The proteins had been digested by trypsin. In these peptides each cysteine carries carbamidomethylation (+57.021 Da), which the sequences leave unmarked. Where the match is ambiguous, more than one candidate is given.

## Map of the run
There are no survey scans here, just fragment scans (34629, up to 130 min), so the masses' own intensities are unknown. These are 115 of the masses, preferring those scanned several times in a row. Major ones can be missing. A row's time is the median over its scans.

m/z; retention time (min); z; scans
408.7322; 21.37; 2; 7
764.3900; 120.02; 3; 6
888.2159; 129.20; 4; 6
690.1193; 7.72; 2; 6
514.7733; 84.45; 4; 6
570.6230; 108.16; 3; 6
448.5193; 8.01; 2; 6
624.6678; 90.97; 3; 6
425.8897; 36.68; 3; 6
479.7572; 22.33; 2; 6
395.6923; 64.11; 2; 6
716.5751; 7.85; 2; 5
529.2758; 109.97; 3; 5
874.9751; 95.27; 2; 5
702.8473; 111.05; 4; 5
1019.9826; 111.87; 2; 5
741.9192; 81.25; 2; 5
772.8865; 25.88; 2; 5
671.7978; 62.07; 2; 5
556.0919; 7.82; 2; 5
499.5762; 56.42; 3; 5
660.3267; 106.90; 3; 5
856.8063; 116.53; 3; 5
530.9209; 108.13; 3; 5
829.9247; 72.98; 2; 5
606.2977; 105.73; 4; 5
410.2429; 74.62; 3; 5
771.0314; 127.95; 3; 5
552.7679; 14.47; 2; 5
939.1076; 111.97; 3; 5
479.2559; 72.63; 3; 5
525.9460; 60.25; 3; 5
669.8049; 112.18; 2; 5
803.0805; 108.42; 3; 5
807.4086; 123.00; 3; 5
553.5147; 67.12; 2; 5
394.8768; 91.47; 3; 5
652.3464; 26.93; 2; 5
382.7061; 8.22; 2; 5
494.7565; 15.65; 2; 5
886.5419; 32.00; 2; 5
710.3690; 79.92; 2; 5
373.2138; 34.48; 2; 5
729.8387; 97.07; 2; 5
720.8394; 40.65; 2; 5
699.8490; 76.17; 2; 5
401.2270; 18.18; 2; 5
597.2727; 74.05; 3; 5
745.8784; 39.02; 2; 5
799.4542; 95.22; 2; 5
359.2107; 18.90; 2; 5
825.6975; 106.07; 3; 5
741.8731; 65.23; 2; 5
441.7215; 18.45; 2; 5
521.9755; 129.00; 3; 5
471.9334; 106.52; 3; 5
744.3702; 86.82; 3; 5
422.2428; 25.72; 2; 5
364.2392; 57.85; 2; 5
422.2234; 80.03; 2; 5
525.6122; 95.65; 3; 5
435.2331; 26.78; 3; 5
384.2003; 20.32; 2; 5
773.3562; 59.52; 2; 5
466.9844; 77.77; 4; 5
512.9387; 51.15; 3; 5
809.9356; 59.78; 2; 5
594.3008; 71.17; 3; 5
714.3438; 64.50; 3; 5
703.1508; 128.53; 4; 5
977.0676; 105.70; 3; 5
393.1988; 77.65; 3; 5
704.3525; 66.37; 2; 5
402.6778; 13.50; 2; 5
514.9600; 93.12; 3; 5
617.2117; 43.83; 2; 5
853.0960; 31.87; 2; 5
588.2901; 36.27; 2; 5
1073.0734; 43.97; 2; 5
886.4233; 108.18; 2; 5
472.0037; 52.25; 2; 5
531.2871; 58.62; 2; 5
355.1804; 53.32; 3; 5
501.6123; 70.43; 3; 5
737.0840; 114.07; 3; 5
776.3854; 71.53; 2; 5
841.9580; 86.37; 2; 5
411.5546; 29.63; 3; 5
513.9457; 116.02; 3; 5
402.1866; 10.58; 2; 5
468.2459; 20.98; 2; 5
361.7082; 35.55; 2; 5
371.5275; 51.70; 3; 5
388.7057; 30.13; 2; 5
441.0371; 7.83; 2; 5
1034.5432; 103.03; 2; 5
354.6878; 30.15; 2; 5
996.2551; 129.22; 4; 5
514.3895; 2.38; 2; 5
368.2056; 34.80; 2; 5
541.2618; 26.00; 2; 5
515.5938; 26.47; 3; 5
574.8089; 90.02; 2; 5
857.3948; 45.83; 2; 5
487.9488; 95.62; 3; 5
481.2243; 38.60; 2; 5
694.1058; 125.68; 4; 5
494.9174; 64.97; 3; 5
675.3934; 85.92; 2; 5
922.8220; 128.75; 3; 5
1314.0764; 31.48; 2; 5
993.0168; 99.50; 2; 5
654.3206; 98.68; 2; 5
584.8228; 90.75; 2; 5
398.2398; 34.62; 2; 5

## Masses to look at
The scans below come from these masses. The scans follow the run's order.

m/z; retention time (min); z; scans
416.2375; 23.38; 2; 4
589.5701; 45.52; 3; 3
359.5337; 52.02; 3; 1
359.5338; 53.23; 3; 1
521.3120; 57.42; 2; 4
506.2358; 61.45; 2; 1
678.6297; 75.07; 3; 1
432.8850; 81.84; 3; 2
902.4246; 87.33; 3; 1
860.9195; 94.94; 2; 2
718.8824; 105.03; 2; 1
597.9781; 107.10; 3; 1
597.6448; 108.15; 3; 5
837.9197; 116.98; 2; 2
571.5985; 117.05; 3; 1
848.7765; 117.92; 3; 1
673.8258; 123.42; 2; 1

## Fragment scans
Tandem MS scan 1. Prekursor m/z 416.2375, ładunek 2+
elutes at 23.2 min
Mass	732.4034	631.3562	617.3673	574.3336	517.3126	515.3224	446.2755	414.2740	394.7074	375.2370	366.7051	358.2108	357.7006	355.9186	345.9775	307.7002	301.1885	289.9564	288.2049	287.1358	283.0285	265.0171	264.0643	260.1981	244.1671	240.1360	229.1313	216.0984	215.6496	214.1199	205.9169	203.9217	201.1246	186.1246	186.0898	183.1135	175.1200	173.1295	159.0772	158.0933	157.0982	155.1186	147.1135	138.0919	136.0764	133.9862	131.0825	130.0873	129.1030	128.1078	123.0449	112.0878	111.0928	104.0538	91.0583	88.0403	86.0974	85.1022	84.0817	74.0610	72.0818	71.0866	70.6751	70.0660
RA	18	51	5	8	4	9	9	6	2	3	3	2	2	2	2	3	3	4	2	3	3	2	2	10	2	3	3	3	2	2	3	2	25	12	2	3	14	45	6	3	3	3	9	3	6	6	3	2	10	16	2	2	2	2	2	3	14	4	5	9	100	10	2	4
Interpreted peaks: 175.12 (y1 +R), 288.20 (y2 +L), 375.24 (y3 +S), 446.28 (y4 +A), 517.31 (y5 +A), 574.33 (y6 +G), 631.36 (y7 +G), 732.40 (y8 +T), 366.71 (y8++), 201.12 (b2 +VT), 158.09 (y1-NH3), 358.21 (y3-NH3), 357.70 (y8-H2O++), 183.11 (b2-H2O), 240.14 (b3-H2O), 173.13 (a2), 131.08 (int TG-CO), 159.08 (int TG), 186.09 (int GGA), 216.10 (int TGG), 287.14 (int TGGA), 72.08 (immonium V), 74.06 (immonium T), 86.10 (immonium L/I), 112.09 (immonium R-NH3)
Proposed sequence: VTGGAASLR (prob. 99%)

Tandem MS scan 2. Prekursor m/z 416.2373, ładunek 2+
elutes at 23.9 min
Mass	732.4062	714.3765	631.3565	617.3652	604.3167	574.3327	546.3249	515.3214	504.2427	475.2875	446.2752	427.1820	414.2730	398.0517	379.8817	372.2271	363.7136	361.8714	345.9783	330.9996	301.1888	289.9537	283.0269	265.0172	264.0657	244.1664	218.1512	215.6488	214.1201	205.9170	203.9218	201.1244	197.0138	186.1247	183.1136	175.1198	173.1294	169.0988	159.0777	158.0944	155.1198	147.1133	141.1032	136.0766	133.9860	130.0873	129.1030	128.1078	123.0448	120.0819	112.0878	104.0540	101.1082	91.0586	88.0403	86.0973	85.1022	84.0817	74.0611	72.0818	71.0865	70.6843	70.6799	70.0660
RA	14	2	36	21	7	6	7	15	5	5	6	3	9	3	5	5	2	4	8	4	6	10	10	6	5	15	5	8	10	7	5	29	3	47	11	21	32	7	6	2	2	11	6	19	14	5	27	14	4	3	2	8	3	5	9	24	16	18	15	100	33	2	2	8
Same precursor as scan 1. Shared peaks include that scan's b2, y1, y4, y6, y7 and y8.
Interpreted peaks: 175.12 (y1 +R), 446.28 (y4 +ASL), 574.33 (y6 +GA), 631.36 (y7 +G), 732.41 (y8 +T), 201.12 (b2 +VT), 158.09 (y1-NH3), 183.11 (b2-H2O), 173.13 (a2), 72.08 (immonium V), 74.06 (immonium T), 86.10 (immonium L/I), 112.09 (immonium R-NH3)
Proposed sequence: VTGGAASLR (prob. 99%)

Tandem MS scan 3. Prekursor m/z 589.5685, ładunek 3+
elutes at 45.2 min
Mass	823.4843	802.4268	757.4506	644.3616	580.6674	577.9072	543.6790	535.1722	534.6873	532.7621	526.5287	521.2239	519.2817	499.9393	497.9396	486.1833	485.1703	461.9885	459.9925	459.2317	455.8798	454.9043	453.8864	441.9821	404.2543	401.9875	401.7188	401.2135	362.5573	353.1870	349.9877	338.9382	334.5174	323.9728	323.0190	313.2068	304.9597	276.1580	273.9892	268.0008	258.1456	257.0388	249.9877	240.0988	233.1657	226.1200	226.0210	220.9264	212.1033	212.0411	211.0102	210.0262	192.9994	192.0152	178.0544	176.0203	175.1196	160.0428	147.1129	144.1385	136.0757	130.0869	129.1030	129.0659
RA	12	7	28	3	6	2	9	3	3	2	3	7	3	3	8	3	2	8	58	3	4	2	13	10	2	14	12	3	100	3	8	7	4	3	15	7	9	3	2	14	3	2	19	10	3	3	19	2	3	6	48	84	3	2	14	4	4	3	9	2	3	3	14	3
Interpreted peaks: no ion series assigned
Proposed sequence: unidentified

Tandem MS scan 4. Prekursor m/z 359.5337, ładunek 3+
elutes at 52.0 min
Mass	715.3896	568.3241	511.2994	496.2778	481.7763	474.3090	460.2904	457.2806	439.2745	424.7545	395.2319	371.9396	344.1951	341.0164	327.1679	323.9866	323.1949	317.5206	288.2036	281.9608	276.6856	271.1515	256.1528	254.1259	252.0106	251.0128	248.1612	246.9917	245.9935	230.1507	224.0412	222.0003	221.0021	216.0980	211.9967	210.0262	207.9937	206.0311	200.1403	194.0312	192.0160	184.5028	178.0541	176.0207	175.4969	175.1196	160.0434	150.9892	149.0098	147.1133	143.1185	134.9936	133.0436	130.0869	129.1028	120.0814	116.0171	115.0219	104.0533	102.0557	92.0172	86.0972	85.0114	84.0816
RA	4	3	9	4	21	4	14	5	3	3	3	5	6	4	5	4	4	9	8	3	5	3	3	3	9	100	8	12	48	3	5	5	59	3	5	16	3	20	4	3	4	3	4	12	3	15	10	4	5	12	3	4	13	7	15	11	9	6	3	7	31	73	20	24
Interpreted peaks: 175.12 (y1 +R), 288.20 (y2 +I), 460.29 (y4 +TA), 230.15 (b2 +KT), 344.20 (b3 +N), 457.28 (b4 +L), 715.39 (y6-H2O), 327.17 (b3-NH3), 84.08 (immonium K-NH3), 86.10 (immonium L/I), 133.04 (immonium C(cam))
Proposed sequence: KTNLCTAIR (prob. 99%)

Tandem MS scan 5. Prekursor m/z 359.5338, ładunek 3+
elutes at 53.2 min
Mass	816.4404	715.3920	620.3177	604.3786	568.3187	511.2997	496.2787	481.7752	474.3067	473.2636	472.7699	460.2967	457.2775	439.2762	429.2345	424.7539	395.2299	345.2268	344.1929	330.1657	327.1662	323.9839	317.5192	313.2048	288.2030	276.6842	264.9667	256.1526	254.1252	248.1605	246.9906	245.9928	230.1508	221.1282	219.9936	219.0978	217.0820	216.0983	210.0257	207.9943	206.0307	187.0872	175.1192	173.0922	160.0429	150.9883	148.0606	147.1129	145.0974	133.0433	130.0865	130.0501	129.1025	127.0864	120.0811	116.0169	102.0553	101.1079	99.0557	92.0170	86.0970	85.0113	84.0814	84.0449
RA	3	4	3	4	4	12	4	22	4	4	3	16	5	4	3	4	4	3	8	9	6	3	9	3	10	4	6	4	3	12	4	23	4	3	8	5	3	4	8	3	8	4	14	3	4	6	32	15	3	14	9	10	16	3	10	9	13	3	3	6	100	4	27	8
Same precursor as scan 4. Shared peaks include scan 4's b2, b3, b4, y1 and y2.
Interpreted peaks: 175.12 (y1 +R), 288.20 (y2 +I), 620.32 (y5 +CTA), 230.15 (b2 +KT), 344.19 (b3 +N), 457.28 (b4 +L), 715.39 (y6-H2O), 327.17 (b3-NH3), 101.11 (a1), 84.08 (immonium K-NH3), 86.10 (immonium L/I), 133.04 (immonium C(cam))
Proposed sequence: KTNLCTAIR (prob. 99%)

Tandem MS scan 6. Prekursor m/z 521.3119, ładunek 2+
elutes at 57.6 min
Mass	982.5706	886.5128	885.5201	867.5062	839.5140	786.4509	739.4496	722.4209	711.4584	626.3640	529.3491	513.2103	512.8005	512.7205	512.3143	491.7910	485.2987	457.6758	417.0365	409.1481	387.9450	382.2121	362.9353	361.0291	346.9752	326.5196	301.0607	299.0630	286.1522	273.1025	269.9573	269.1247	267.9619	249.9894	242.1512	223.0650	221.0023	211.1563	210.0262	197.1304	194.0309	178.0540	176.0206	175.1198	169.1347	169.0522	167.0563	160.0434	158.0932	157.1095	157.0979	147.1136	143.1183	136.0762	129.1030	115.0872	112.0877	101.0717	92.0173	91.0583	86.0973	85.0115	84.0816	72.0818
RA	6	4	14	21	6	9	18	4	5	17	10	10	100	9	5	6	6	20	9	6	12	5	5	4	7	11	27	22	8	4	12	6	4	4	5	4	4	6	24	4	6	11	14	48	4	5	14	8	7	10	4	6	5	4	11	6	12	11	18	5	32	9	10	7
Interpreted peaks: 175.12 (y1 +R), 529.35 (y4 +ILQ), 786.45 (y6 +QE), 885.52 (y7 +V), 626.36 (b5), 739.45 (b6 +L), 867.51 (b7 +Q), 157.11 (y1-H2O), 158.09 (y1-NH3), 286.15 (y2-NH3), 722.42 (b6-NH3), 711.46 (a6), 839.51 (a7), 512.31 (precursor-H2O++), 512.80 (precursor-NH3++), 242.15 (int LQ), 72.08 (immonium V), 86.10 (immonium L/I), 101.07 (immonium Q), 112.09 (immonium R-NH3)
Proposed sequence: RVQEILQR (prob. 99%)

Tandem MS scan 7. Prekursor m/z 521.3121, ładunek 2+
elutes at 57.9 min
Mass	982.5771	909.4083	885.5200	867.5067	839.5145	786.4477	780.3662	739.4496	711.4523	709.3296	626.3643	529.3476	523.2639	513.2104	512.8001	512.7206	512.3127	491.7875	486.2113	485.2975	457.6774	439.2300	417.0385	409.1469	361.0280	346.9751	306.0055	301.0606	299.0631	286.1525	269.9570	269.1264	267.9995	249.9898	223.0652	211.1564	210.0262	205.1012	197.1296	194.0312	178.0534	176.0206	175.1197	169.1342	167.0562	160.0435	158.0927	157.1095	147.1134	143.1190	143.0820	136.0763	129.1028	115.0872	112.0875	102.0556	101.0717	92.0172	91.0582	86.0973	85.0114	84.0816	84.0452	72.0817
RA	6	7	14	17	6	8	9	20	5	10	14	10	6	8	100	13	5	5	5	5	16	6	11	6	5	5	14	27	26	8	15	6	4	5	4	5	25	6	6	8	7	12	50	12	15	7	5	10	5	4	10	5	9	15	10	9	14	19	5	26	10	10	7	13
The same precursor as scan 6 and at about the same time. Shared peaks include scan 6's b5, b6, b7, y1, y4, y6 and y7.
Interpreted peaks: 175.12 (y1 +R), 529.35 (y4 +ILQ), 786.45 (y6 +QE), 885.52 (y7 +V), 626.36 (b5), 739.45 (b6 +L), 867.51 (b7 +Q), 157.11 (y1-H2O), 158.09 (y1-NH3), 286.15 (y2-NH3), 711.45 (a6), 839.51 (a7), 512.31 (precursor-H2O++), 512.80 (precursor-NH3++), 72.08 (immonium V), 84.05 (immonium E-H2O), 86.10 (immonium L/I), 101.07 (immonium Q), 102.06 (immonium E), 112.09 (immonium R-NH3)
Proposed sequence: RVQEILQR (prob. 99%)

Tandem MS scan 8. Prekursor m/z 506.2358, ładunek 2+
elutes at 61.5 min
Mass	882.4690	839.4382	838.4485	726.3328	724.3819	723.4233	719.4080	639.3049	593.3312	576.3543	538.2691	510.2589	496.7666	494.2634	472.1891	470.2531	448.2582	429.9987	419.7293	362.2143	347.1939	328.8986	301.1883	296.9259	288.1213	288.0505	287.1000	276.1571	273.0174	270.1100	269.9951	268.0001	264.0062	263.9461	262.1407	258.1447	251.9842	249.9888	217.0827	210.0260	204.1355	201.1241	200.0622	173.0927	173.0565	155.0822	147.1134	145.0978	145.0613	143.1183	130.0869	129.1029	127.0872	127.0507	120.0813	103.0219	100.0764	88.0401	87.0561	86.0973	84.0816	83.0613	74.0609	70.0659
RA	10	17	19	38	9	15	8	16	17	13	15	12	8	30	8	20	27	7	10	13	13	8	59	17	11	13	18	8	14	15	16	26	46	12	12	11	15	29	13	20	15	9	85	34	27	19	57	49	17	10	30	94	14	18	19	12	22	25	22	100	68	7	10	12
Interpreted peaks: 147.11 (y1 +K), 262.14 (y2 +D), 510.26 (y4 +TF), 639.30 (y5 +E), 726.33 (y6 +S), 173.06 (b2 +GD), 129.10 (y1-H2O), 130.09 (y1-NH3), 145.06 (a2), 258.14 (a3), 74.06 (immonium T), 84.08 (immonium K-NH3), 86.10 (immonium L/I), 88.04 (immonium D), 120.08 (immonium F)
Proposed sequence: GDLSETFDK (prob. 98%)
Probable co-eluting peptide: ATDFKFPGK [z=2] - 173.09 (b2), 204.14 (y2), 288.12 (b3), 301.19 (y3), 448.26 (y4), 576.35 (y5), 723.42 (y6), 838.45 (y7)

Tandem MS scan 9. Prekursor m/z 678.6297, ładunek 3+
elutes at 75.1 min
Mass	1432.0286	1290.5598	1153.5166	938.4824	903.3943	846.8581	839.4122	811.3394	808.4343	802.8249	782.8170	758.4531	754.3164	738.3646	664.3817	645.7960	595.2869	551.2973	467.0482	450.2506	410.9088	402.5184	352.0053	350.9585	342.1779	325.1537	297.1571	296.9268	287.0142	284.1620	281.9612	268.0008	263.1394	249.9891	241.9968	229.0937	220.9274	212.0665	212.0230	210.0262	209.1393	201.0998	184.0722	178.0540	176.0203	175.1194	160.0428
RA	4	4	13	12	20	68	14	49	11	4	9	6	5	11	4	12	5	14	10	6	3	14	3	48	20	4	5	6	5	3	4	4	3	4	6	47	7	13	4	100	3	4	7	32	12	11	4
Interpreted peaks: 175.12 (y1 +R), 450.25 (y4 +AFG), 551.30 (y5 +T), 664.38 (y6 +L), 808.43 (y8 +SG), 1153.52 (y11 +DDD), 645.80 (y12++ +H), 754.32 (y14++ +GC), 811.34 (y16++ +GG), 846.86 (y17++ +A), 903.39 (y18++ +L), 229.09 (b2 +NN), 342.18 (b3 +L), 802.82 (y16-NH3++), 212.07 (b2-NH3), 325.15 (b3-NH3), 201.10 (a2)
Proposed sequence: NNLAGGGCHDDDSGLTAFGR (prob. 99%)

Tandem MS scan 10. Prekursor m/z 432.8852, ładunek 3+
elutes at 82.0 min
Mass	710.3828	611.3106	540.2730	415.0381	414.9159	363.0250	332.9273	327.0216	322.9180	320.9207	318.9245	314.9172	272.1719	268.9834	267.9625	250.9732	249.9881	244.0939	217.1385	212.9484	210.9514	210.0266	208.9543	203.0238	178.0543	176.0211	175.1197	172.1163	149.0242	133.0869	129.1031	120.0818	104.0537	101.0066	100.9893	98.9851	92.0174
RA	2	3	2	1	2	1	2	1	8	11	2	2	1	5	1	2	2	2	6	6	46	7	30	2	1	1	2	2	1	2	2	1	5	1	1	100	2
Interpreted peaks: 175.12 (y1 +R), 272.17 (y2 +P), 540.27 (y4 +HM), 611.31 (y5 +A), 710.38 (y6 +V), 217.14 (a2), 104.05 (immonium M)
Proposed sequence: MIENVVAHMPR (prob. 60%)

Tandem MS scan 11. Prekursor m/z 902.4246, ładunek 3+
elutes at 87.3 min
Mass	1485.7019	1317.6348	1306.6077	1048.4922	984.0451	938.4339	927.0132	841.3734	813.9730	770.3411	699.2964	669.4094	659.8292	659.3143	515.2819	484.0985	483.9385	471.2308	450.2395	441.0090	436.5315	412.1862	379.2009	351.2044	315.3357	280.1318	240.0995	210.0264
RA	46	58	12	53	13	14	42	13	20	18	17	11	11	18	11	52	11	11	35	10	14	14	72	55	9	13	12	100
Interpreted peaks: no ion series assigned
Proposed sequence: not identified

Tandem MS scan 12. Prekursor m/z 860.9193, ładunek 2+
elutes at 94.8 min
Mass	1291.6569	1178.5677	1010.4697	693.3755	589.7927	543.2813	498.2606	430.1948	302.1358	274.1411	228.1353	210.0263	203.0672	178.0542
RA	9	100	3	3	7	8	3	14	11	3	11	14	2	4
Interpreted peaks: 693.38 (y6), 1010.47 (y9 +GME), 1178.57 (y11 +PA), 589.79 (y11++), 1291.66 (y12 +L), 203.07 (b2 +SD), 302.14 (b3 +V), 430.19 (b4 +Q), 543.28 (b5 +L), 274.14 (a3), 228.14 (int VQ)
Proposed sequence: SDVQLPAGMEGYGIQR (prob. 90%)

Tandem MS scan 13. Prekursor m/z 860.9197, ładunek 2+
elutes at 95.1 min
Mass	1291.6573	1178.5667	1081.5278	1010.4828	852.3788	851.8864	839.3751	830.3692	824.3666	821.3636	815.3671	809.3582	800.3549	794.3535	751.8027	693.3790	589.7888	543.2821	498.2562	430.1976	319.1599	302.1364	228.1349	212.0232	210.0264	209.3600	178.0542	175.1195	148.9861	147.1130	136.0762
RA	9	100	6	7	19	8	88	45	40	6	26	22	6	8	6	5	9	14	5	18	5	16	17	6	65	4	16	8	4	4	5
Same precursor as scan 12 and at about the same time. Recurring here: that scan's b3, b4, b5, y6, y9, y11, y11++ and y12.
Interpreted peaks: 175.12 (y1 +R), 693.38 (y6), 1010.48 (y9 +GME), 1081.53 (y10 +A), 1178.57 (y11 +P), 589.79 (y11++), 1291.66 (y12 +L), 302.14 (b3 +SDV), 430.20 (b4 +Q), 543.28 (b5 +L), 136.08 (immonium Y)
Proposed sequence: SDVQLPAGMEGYGIQR (prob. 90%)

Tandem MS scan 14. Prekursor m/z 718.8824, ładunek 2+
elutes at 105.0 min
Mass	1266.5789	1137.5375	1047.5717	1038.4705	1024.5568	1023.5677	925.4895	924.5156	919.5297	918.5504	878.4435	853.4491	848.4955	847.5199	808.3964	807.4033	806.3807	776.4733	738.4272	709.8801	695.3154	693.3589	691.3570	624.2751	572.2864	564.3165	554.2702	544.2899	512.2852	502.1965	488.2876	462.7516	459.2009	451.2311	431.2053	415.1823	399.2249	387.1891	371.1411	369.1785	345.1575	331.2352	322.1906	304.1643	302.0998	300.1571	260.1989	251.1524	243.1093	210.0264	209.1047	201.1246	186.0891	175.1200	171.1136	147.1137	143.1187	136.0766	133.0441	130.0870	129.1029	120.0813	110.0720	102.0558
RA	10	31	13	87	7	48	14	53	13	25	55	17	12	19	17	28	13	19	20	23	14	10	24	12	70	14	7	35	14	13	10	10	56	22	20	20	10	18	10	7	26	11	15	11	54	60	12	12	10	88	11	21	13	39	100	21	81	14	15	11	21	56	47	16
Interpreted peaks: 147.11 (y1 +K), 260.20 (y2 +L), 331.24 (y3 +A), 776.47 (y7), 847.52 (y8 +A), 918.55 (y9 +A), 186.09 (b2 +QG), 243.11 (b3 +G), 129.10 (y1-H2O), 130.09 (y1-NH3), 502.20 (b5-NH3), 709.88 (precursor-H2O++), 102.06 (immonium E), 120.08 (immonium F)
Proposed sequence: QGGFEAAGQFLALK (prob. 90%)
Probable co-eluting peptide: GLEVCANEIFER [z=2] - 171.11 (b2), 175.12 (y1), 300.16 (b3), 304.16 (y2), 399.22 (b4), 451.23 (y3), 564.32 (y4), 693.36 (y5), 807.40 (y6), 878.44 (y7), 1038.47 (y8), 1137.54 (y9)

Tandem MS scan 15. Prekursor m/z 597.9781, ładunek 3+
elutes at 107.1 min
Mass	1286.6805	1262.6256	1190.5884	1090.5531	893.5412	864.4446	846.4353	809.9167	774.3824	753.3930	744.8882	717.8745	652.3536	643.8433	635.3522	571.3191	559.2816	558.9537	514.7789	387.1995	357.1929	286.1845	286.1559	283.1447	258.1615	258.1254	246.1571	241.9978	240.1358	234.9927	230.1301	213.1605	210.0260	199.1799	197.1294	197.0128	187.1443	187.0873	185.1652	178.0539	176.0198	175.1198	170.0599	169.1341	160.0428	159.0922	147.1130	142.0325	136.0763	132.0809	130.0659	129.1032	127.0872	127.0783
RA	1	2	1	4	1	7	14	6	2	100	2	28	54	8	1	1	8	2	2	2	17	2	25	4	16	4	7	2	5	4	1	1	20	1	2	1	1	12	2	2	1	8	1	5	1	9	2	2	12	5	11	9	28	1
Interpreted peaks: 175.12 (y1 +R), 246.16 (y2 +A), 864.44 (y7), 652.35 (y11++), 717.87 (y12++ +M), 753.39 (y13++ +A), 846.44 (y14++ +W), 286.16 (b2 +VW), 357.19 (b3 +A), 1090.55 (y9-NH3), 1286.68 (y11-NH3), 643.84 (y11-NH3++), 258.16 (a2), 169.13 (int PV-CO), 197.13 (int PV), 230.13 (int WA-CO), 258.13 (int WA), 136.08 (immonium Y), 159.09 (immonium W)
Proposed sequence: VWAMPVSRPYMLNAR selected as M+1 (prob. 99%)

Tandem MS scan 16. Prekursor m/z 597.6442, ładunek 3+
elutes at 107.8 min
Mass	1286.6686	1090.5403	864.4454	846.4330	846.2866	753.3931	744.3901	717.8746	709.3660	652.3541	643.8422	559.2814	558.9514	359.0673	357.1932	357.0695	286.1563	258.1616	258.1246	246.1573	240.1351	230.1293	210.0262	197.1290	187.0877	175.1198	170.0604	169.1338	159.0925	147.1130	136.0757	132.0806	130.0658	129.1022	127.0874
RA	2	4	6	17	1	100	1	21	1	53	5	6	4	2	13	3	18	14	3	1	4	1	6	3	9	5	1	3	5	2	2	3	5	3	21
Interpreted peaks: 175.12 (y1 +R), 246.16 (y2 +A), 864.45 (y7), 652.35 (y11++), 717.87 (y12++ +M), 753.39 (y13++ +A), 846.43 (y14++ +W), 286.16 (b2 +VW), 357.19 (b3 +A), 1286.67 (y11-NH3), 643.84 (y11-NH3++), 709.37 (y12-NH3++), 744.39 (y13-H2O++), 258.16 (a2), 169.13 (int PV-CO), 197.13 (int PV), 230.13 (int WA-CO), 258.12 (int WA), 136.08 (immonium Y), 159.09 (immonium W)
Proposed sequence: VWAMPVSRPYMLNAR (prob. 95%)

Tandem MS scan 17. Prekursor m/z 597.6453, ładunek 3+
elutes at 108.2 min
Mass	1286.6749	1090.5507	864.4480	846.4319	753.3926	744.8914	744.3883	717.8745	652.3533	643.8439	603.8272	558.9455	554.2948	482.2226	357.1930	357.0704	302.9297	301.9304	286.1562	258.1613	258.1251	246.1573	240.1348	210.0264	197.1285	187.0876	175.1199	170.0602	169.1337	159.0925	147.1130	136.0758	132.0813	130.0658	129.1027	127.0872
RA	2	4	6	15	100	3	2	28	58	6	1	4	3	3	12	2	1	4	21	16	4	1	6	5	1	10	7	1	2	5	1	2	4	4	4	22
Same precursor as scan 16 and at about the same time. Recurring here: that scan's b3, y1, y2, y7, y11++, y12++, y13++ and y14++.
Interpreted peaks: 175.12 (y1 +R), 246.16 (y2 +A), 864.45 (y7), 554.29 (y9++ +SR), 603.83 (y10++ +V), 652.35 (y11++ +P), 717.87 (y12++ +M), 753.39 (y13++ +A), 846.43 (y14++ +W), 286.16 (b2 +VW), 357.19 (b3 +A), 1090.55 (y9-NH3), 1286.67 (y11-NH3), 643.84 (y11-NH3++), 744.39 (y13-H2O++), 258.16 (a2), 169.13 (int PV-CO), 197.13 (int PV), 258.13 (int WA), 136.08 (immonium Y), 159.09 (immonium W), 744.89 (y13-H2O++ isotope)
Proposed sequence: VWAMPVSRPYMLNAR (prob. 99%)

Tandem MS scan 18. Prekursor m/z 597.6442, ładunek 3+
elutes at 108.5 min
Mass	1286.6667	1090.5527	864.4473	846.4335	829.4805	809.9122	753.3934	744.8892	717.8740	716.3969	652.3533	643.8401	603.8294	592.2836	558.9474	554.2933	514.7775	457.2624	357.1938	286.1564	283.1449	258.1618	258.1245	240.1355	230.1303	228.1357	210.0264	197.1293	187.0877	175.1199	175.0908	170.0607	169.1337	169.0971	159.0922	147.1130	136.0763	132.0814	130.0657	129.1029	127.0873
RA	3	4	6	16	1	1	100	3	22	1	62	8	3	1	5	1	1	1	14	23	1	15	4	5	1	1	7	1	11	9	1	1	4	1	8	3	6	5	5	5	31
The same precursor as scan 16. The peaks in common include that scan's b2, b3, y1, y7, y11++, y12++, y13++ and y14++.
Interpreted peaks: 175.12 (y1 +R), 864.45 (y7), 554.29 (y9++ +SR), 603.83 (y10++ +V), 652.35 (y11++ +P), 717.87 (y12++ +M), 753.39 (y13++ +A), 846.43 (y14++ +W), 286.16 (b2 +VW), 357.19 (b3 +A), 1090.55 (y9-NH3), 1286.67 (y11-NH3), 643.84 (y11-NH3++), 258.16 (a2), 169.13 (int PV-CO), 197.13 (int PV), 228.14 (int LN), 230.13 (int WA-CO), 258.12 (int WA), 136.08 (immonium Y), 159.09 (immonium W)
Proposed sequence: VWAMPVSRPYMLNAR (prob. 98%)

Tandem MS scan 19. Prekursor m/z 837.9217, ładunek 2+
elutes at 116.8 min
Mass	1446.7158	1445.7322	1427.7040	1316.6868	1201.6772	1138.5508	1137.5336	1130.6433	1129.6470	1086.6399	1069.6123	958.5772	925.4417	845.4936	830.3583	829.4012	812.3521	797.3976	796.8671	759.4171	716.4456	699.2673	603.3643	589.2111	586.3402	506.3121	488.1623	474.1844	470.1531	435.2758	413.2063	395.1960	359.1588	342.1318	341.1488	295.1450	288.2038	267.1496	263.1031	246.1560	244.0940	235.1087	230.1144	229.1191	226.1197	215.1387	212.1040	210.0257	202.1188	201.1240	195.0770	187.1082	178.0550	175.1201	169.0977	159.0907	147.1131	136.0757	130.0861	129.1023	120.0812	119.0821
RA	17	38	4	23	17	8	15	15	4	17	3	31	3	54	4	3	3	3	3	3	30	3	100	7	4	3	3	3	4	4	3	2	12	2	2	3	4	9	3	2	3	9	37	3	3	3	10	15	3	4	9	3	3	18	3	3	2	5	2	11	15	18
Interpreted peaks: 175.12 (y1 +R), 288.20 (y2 +L), 435.28 (y3 +F), 506.31 (y4 +A), 603.36 (y5 +P), 716.45 (y6 +I), 845.49 (y7 +E), 958.58 (y8 +L), 1086.64 (y9 +Q), 1201.68 (y10 +D), 1316.69 (y11 +D), 1445.73 (y12 +E), 230.11 (b2 +TQ), 359.16 (b3 +E), 474.18 (b4 +D), 589.21 (b5 +D), 830.36 (b7 +QL), 586.34 (y5-NH3), 1069.61 (y9-NH3), 212.10 (b2-H2O), 341.15 (b3-H2O), 342.13 (b3-NH3), 699.27 (b6-H2O), 812.35 (b7-H2O), 202.12 (a2), 829.40 (precursor-NH3++), 169.10 (int PA), 244.09 (int DQ), 488.16 (int QEDD), 120.08 (immonium F)
Proposed sequence: TQEDDQLEIPAFLR (prob. 99%)

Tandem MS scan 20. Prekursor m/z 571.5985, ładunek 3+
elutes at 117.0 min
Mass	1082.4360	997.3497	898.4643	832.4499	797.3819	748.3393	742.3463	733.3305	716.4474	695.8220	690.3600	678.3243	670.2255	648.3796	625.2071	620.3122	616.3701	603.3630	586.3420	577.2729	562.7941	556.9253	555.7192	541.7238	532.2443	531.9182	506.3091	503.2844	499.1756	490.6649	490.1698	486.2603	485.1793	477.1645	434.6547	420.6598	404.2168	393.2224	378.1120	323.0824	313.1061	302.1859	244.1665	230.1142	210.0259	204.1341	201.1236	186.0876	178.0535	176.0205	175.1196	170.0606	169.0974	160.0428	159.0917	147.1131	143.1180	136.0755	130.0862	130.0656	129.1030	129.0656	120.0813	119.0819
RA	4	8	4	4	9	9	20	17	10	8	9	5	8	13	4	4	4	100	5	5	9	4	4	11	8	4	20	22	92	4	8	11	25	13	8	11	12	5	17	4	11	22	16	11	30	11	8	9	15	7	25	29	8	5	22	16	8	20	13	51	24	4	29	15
Interpreted peaks: 175.12 (y1 +R), 506.31 (y4 +AFL), 603.36 (y5 +P), 302.19 (y5++), 716.45 (y6 +I), 620.31 (y10++), 742.35 (y12++ +ED), 230.11 (b2 +TQ), 997.35 (b8), 586.34 (y5-NH3), 733.33 (y12-H2O++), 120.08 (immonium F)
Proposed sequence: TQEDDQLEIPAFLR with a calcium ion in place of two protons (+37.947 Da) (unlocalised) (prob. 40%)

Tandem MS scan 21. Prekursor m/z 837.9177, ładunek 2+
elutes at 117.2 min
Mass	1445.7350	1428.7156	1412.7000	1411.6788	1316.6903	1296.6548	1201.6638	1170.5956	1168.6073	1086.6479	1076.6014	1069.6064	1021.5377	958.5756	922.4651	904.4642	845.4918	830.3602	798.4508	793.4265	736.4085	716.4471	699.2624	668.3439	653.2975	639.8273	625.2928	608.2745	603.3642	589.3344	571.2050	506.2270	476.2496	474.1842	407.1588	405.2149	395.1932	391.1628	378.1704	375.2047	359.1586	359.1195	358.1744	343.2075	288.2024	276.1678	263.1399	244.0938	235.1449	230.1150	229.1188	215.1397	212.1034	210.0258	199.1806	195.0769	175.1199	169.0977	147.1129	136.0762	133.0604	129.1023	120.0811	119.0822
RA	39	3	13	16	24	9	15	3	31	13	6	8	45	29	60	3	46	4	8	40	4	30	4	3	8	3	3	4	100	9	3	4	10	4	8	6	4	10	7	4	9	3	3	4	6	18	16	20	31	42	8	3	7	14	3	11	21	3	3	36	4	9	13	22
Same precursor as scan 19 and at about the same time. Shared peaks include scan 19's y2, y5, y6, y7, y8, y10, y11 and y12.
Interpreted peaks: 175.12 (y1 +R), 288.20 (y2 +L), 603.36 (y5 +PAF), 716.45 (y6 +I), 845.49 (y7 +E), 958.58 (y8 +L), 1201.66 (y10 +DQ), 1316.69 (y11 +D), 1445.74 (y12 +E), 230.12 (b2 +TQ), 359.16 (b3 +E), 474.18 (b4 +D), 830.36 (b7 +DQL), 1069.61 (y9-NH3), 1428.72 (y12-NH3), 212.10 (b2-H2O), 571.21 (b5-H2O), 699.26 (b6-H2O), 169.10 (int PA), 244.09 (int DQ), 359.12 (int DDQ), 120.08 (immonium F)
Proposed sequence: TQEDDQLEIPAFLR (prob. 99%)
Probable co-eluting peptide: VYDQFVEGFIAETR [z=2] - 263.14 (b2), 276.17 (y2), 378.17 (b3), 476.25 (y4), 506.23 (b4), 589.33 (y5), 653.30 (b5), 793.43 (y7), 922.47 (y8), 1021.54 (y9), 1168.61 (y10)

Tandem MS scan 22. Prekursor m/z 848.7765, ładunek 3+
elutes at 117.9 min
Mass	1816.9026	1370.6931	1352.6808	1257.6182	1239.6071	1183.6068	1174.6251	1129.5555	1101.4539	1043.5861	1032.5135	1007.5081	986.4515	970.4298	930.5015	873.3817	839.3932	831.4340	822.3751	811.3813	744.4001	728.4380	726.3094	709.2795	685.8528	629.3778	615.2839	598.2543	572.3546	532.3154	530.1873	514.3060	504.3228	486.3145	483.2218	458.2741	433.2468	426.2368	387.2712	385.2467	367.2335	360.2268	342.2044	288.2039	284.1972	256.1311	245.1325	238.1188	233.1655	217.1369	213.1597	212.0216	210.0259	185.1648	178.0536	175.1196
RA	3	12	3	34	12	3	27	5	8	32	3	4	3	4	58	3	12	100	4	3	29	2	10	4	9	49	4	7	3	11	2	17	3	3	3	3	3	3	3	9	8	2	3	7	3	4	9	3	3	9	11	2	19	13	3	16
Interpreted peaks: 175.12 (y1 +R), 288.20 (y2 +I), 387.27 (y3 +V), 572.35 (y5 +GQ), 744.40 (y7 +DG), 831.43 (y8 +S), 930.50 (y9 +V), 1043.59 (y10 +L), 1174.63 (y11 +M), 1816.90 (y17), 213.16 (b2 +LV), 284.20 (b3 +A), 385.25 (b4 +T), 532.32 (b5 +F), 629.38 (b6 +P), 728.44 (b7 +V), 1129.56 (b11), 1257.62 (b12 +Q), 1370.69 (b13 +I), 367.23 (b4-H2O), 514.31 (b5-H2O), 1239.61 (b12-H2O), 1352.68 (b13-H2O), 185.16 (a2), 504.32 (a5), 217.14 (int IM-CO), 245.13 (int IM), 483.22 (int PVGND)
Proposed sequence: LVATFPVGNDDQIMLVSDGGQVIR (prob. 99%)

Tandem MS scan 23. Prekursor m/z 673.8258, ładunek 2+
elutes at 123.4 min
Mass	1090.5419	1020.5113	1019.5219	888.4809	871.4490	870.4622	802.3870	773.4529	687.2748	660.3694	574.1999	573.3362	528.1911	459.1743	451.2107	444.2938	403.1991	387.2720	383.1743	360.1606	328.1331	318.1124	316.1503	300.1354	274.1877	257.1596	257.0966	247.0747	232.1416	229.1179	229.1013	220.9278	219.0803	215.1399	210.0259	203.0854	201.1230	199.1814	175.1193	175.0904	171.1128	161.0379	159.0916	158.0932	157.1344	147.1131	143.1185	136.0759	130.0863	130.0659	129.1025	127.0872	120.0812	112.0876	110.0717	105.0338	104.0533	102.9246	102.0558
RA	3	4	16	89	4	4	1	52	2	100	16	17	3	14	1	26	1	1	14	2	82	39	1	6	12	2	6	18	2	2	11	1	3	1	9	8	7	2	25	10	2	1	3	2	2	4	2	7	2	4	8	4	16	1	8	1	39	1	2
Interpreted peaks: no ion series assigned
Proposed sequence: unidentified

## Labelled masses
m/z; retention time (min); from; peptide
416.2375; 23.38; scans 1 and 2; VTGGAASLR
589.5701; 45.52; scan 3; no label
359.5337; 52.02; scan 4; KTNLCTAIR
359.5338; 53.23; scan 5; KTNLCTAIR
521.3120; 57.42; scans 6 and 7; RVQEILQR
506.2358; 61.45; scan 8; GDLSETFDK
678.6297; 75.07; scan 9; NNLAGGGCHDDDSGLTAFGR
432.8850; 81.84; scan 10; MIENVVAHMPR (uncertain)
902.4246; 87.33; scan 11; no label
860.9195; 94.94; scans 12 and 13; SDVQLPAGMEGYGIQR
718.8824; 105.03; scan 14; QGGFEAAGQFLALK
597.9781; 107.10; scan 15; VWAMPVSRPYMLNAR selected as M+1
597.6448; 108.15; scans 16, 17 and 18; VWAMPVSRPYMLNAR
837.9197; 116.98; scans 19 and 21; TQEDDQLEIPAFLR
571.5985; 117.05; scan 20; TQEDDQLEIPAFLR plus a calcium ion in place of two protons (+37.947 Da), site not determined (only a guess)
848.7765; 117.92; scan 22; LVATFPVGNDDQIMLVSDGGQVIR
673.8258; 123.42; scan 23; no label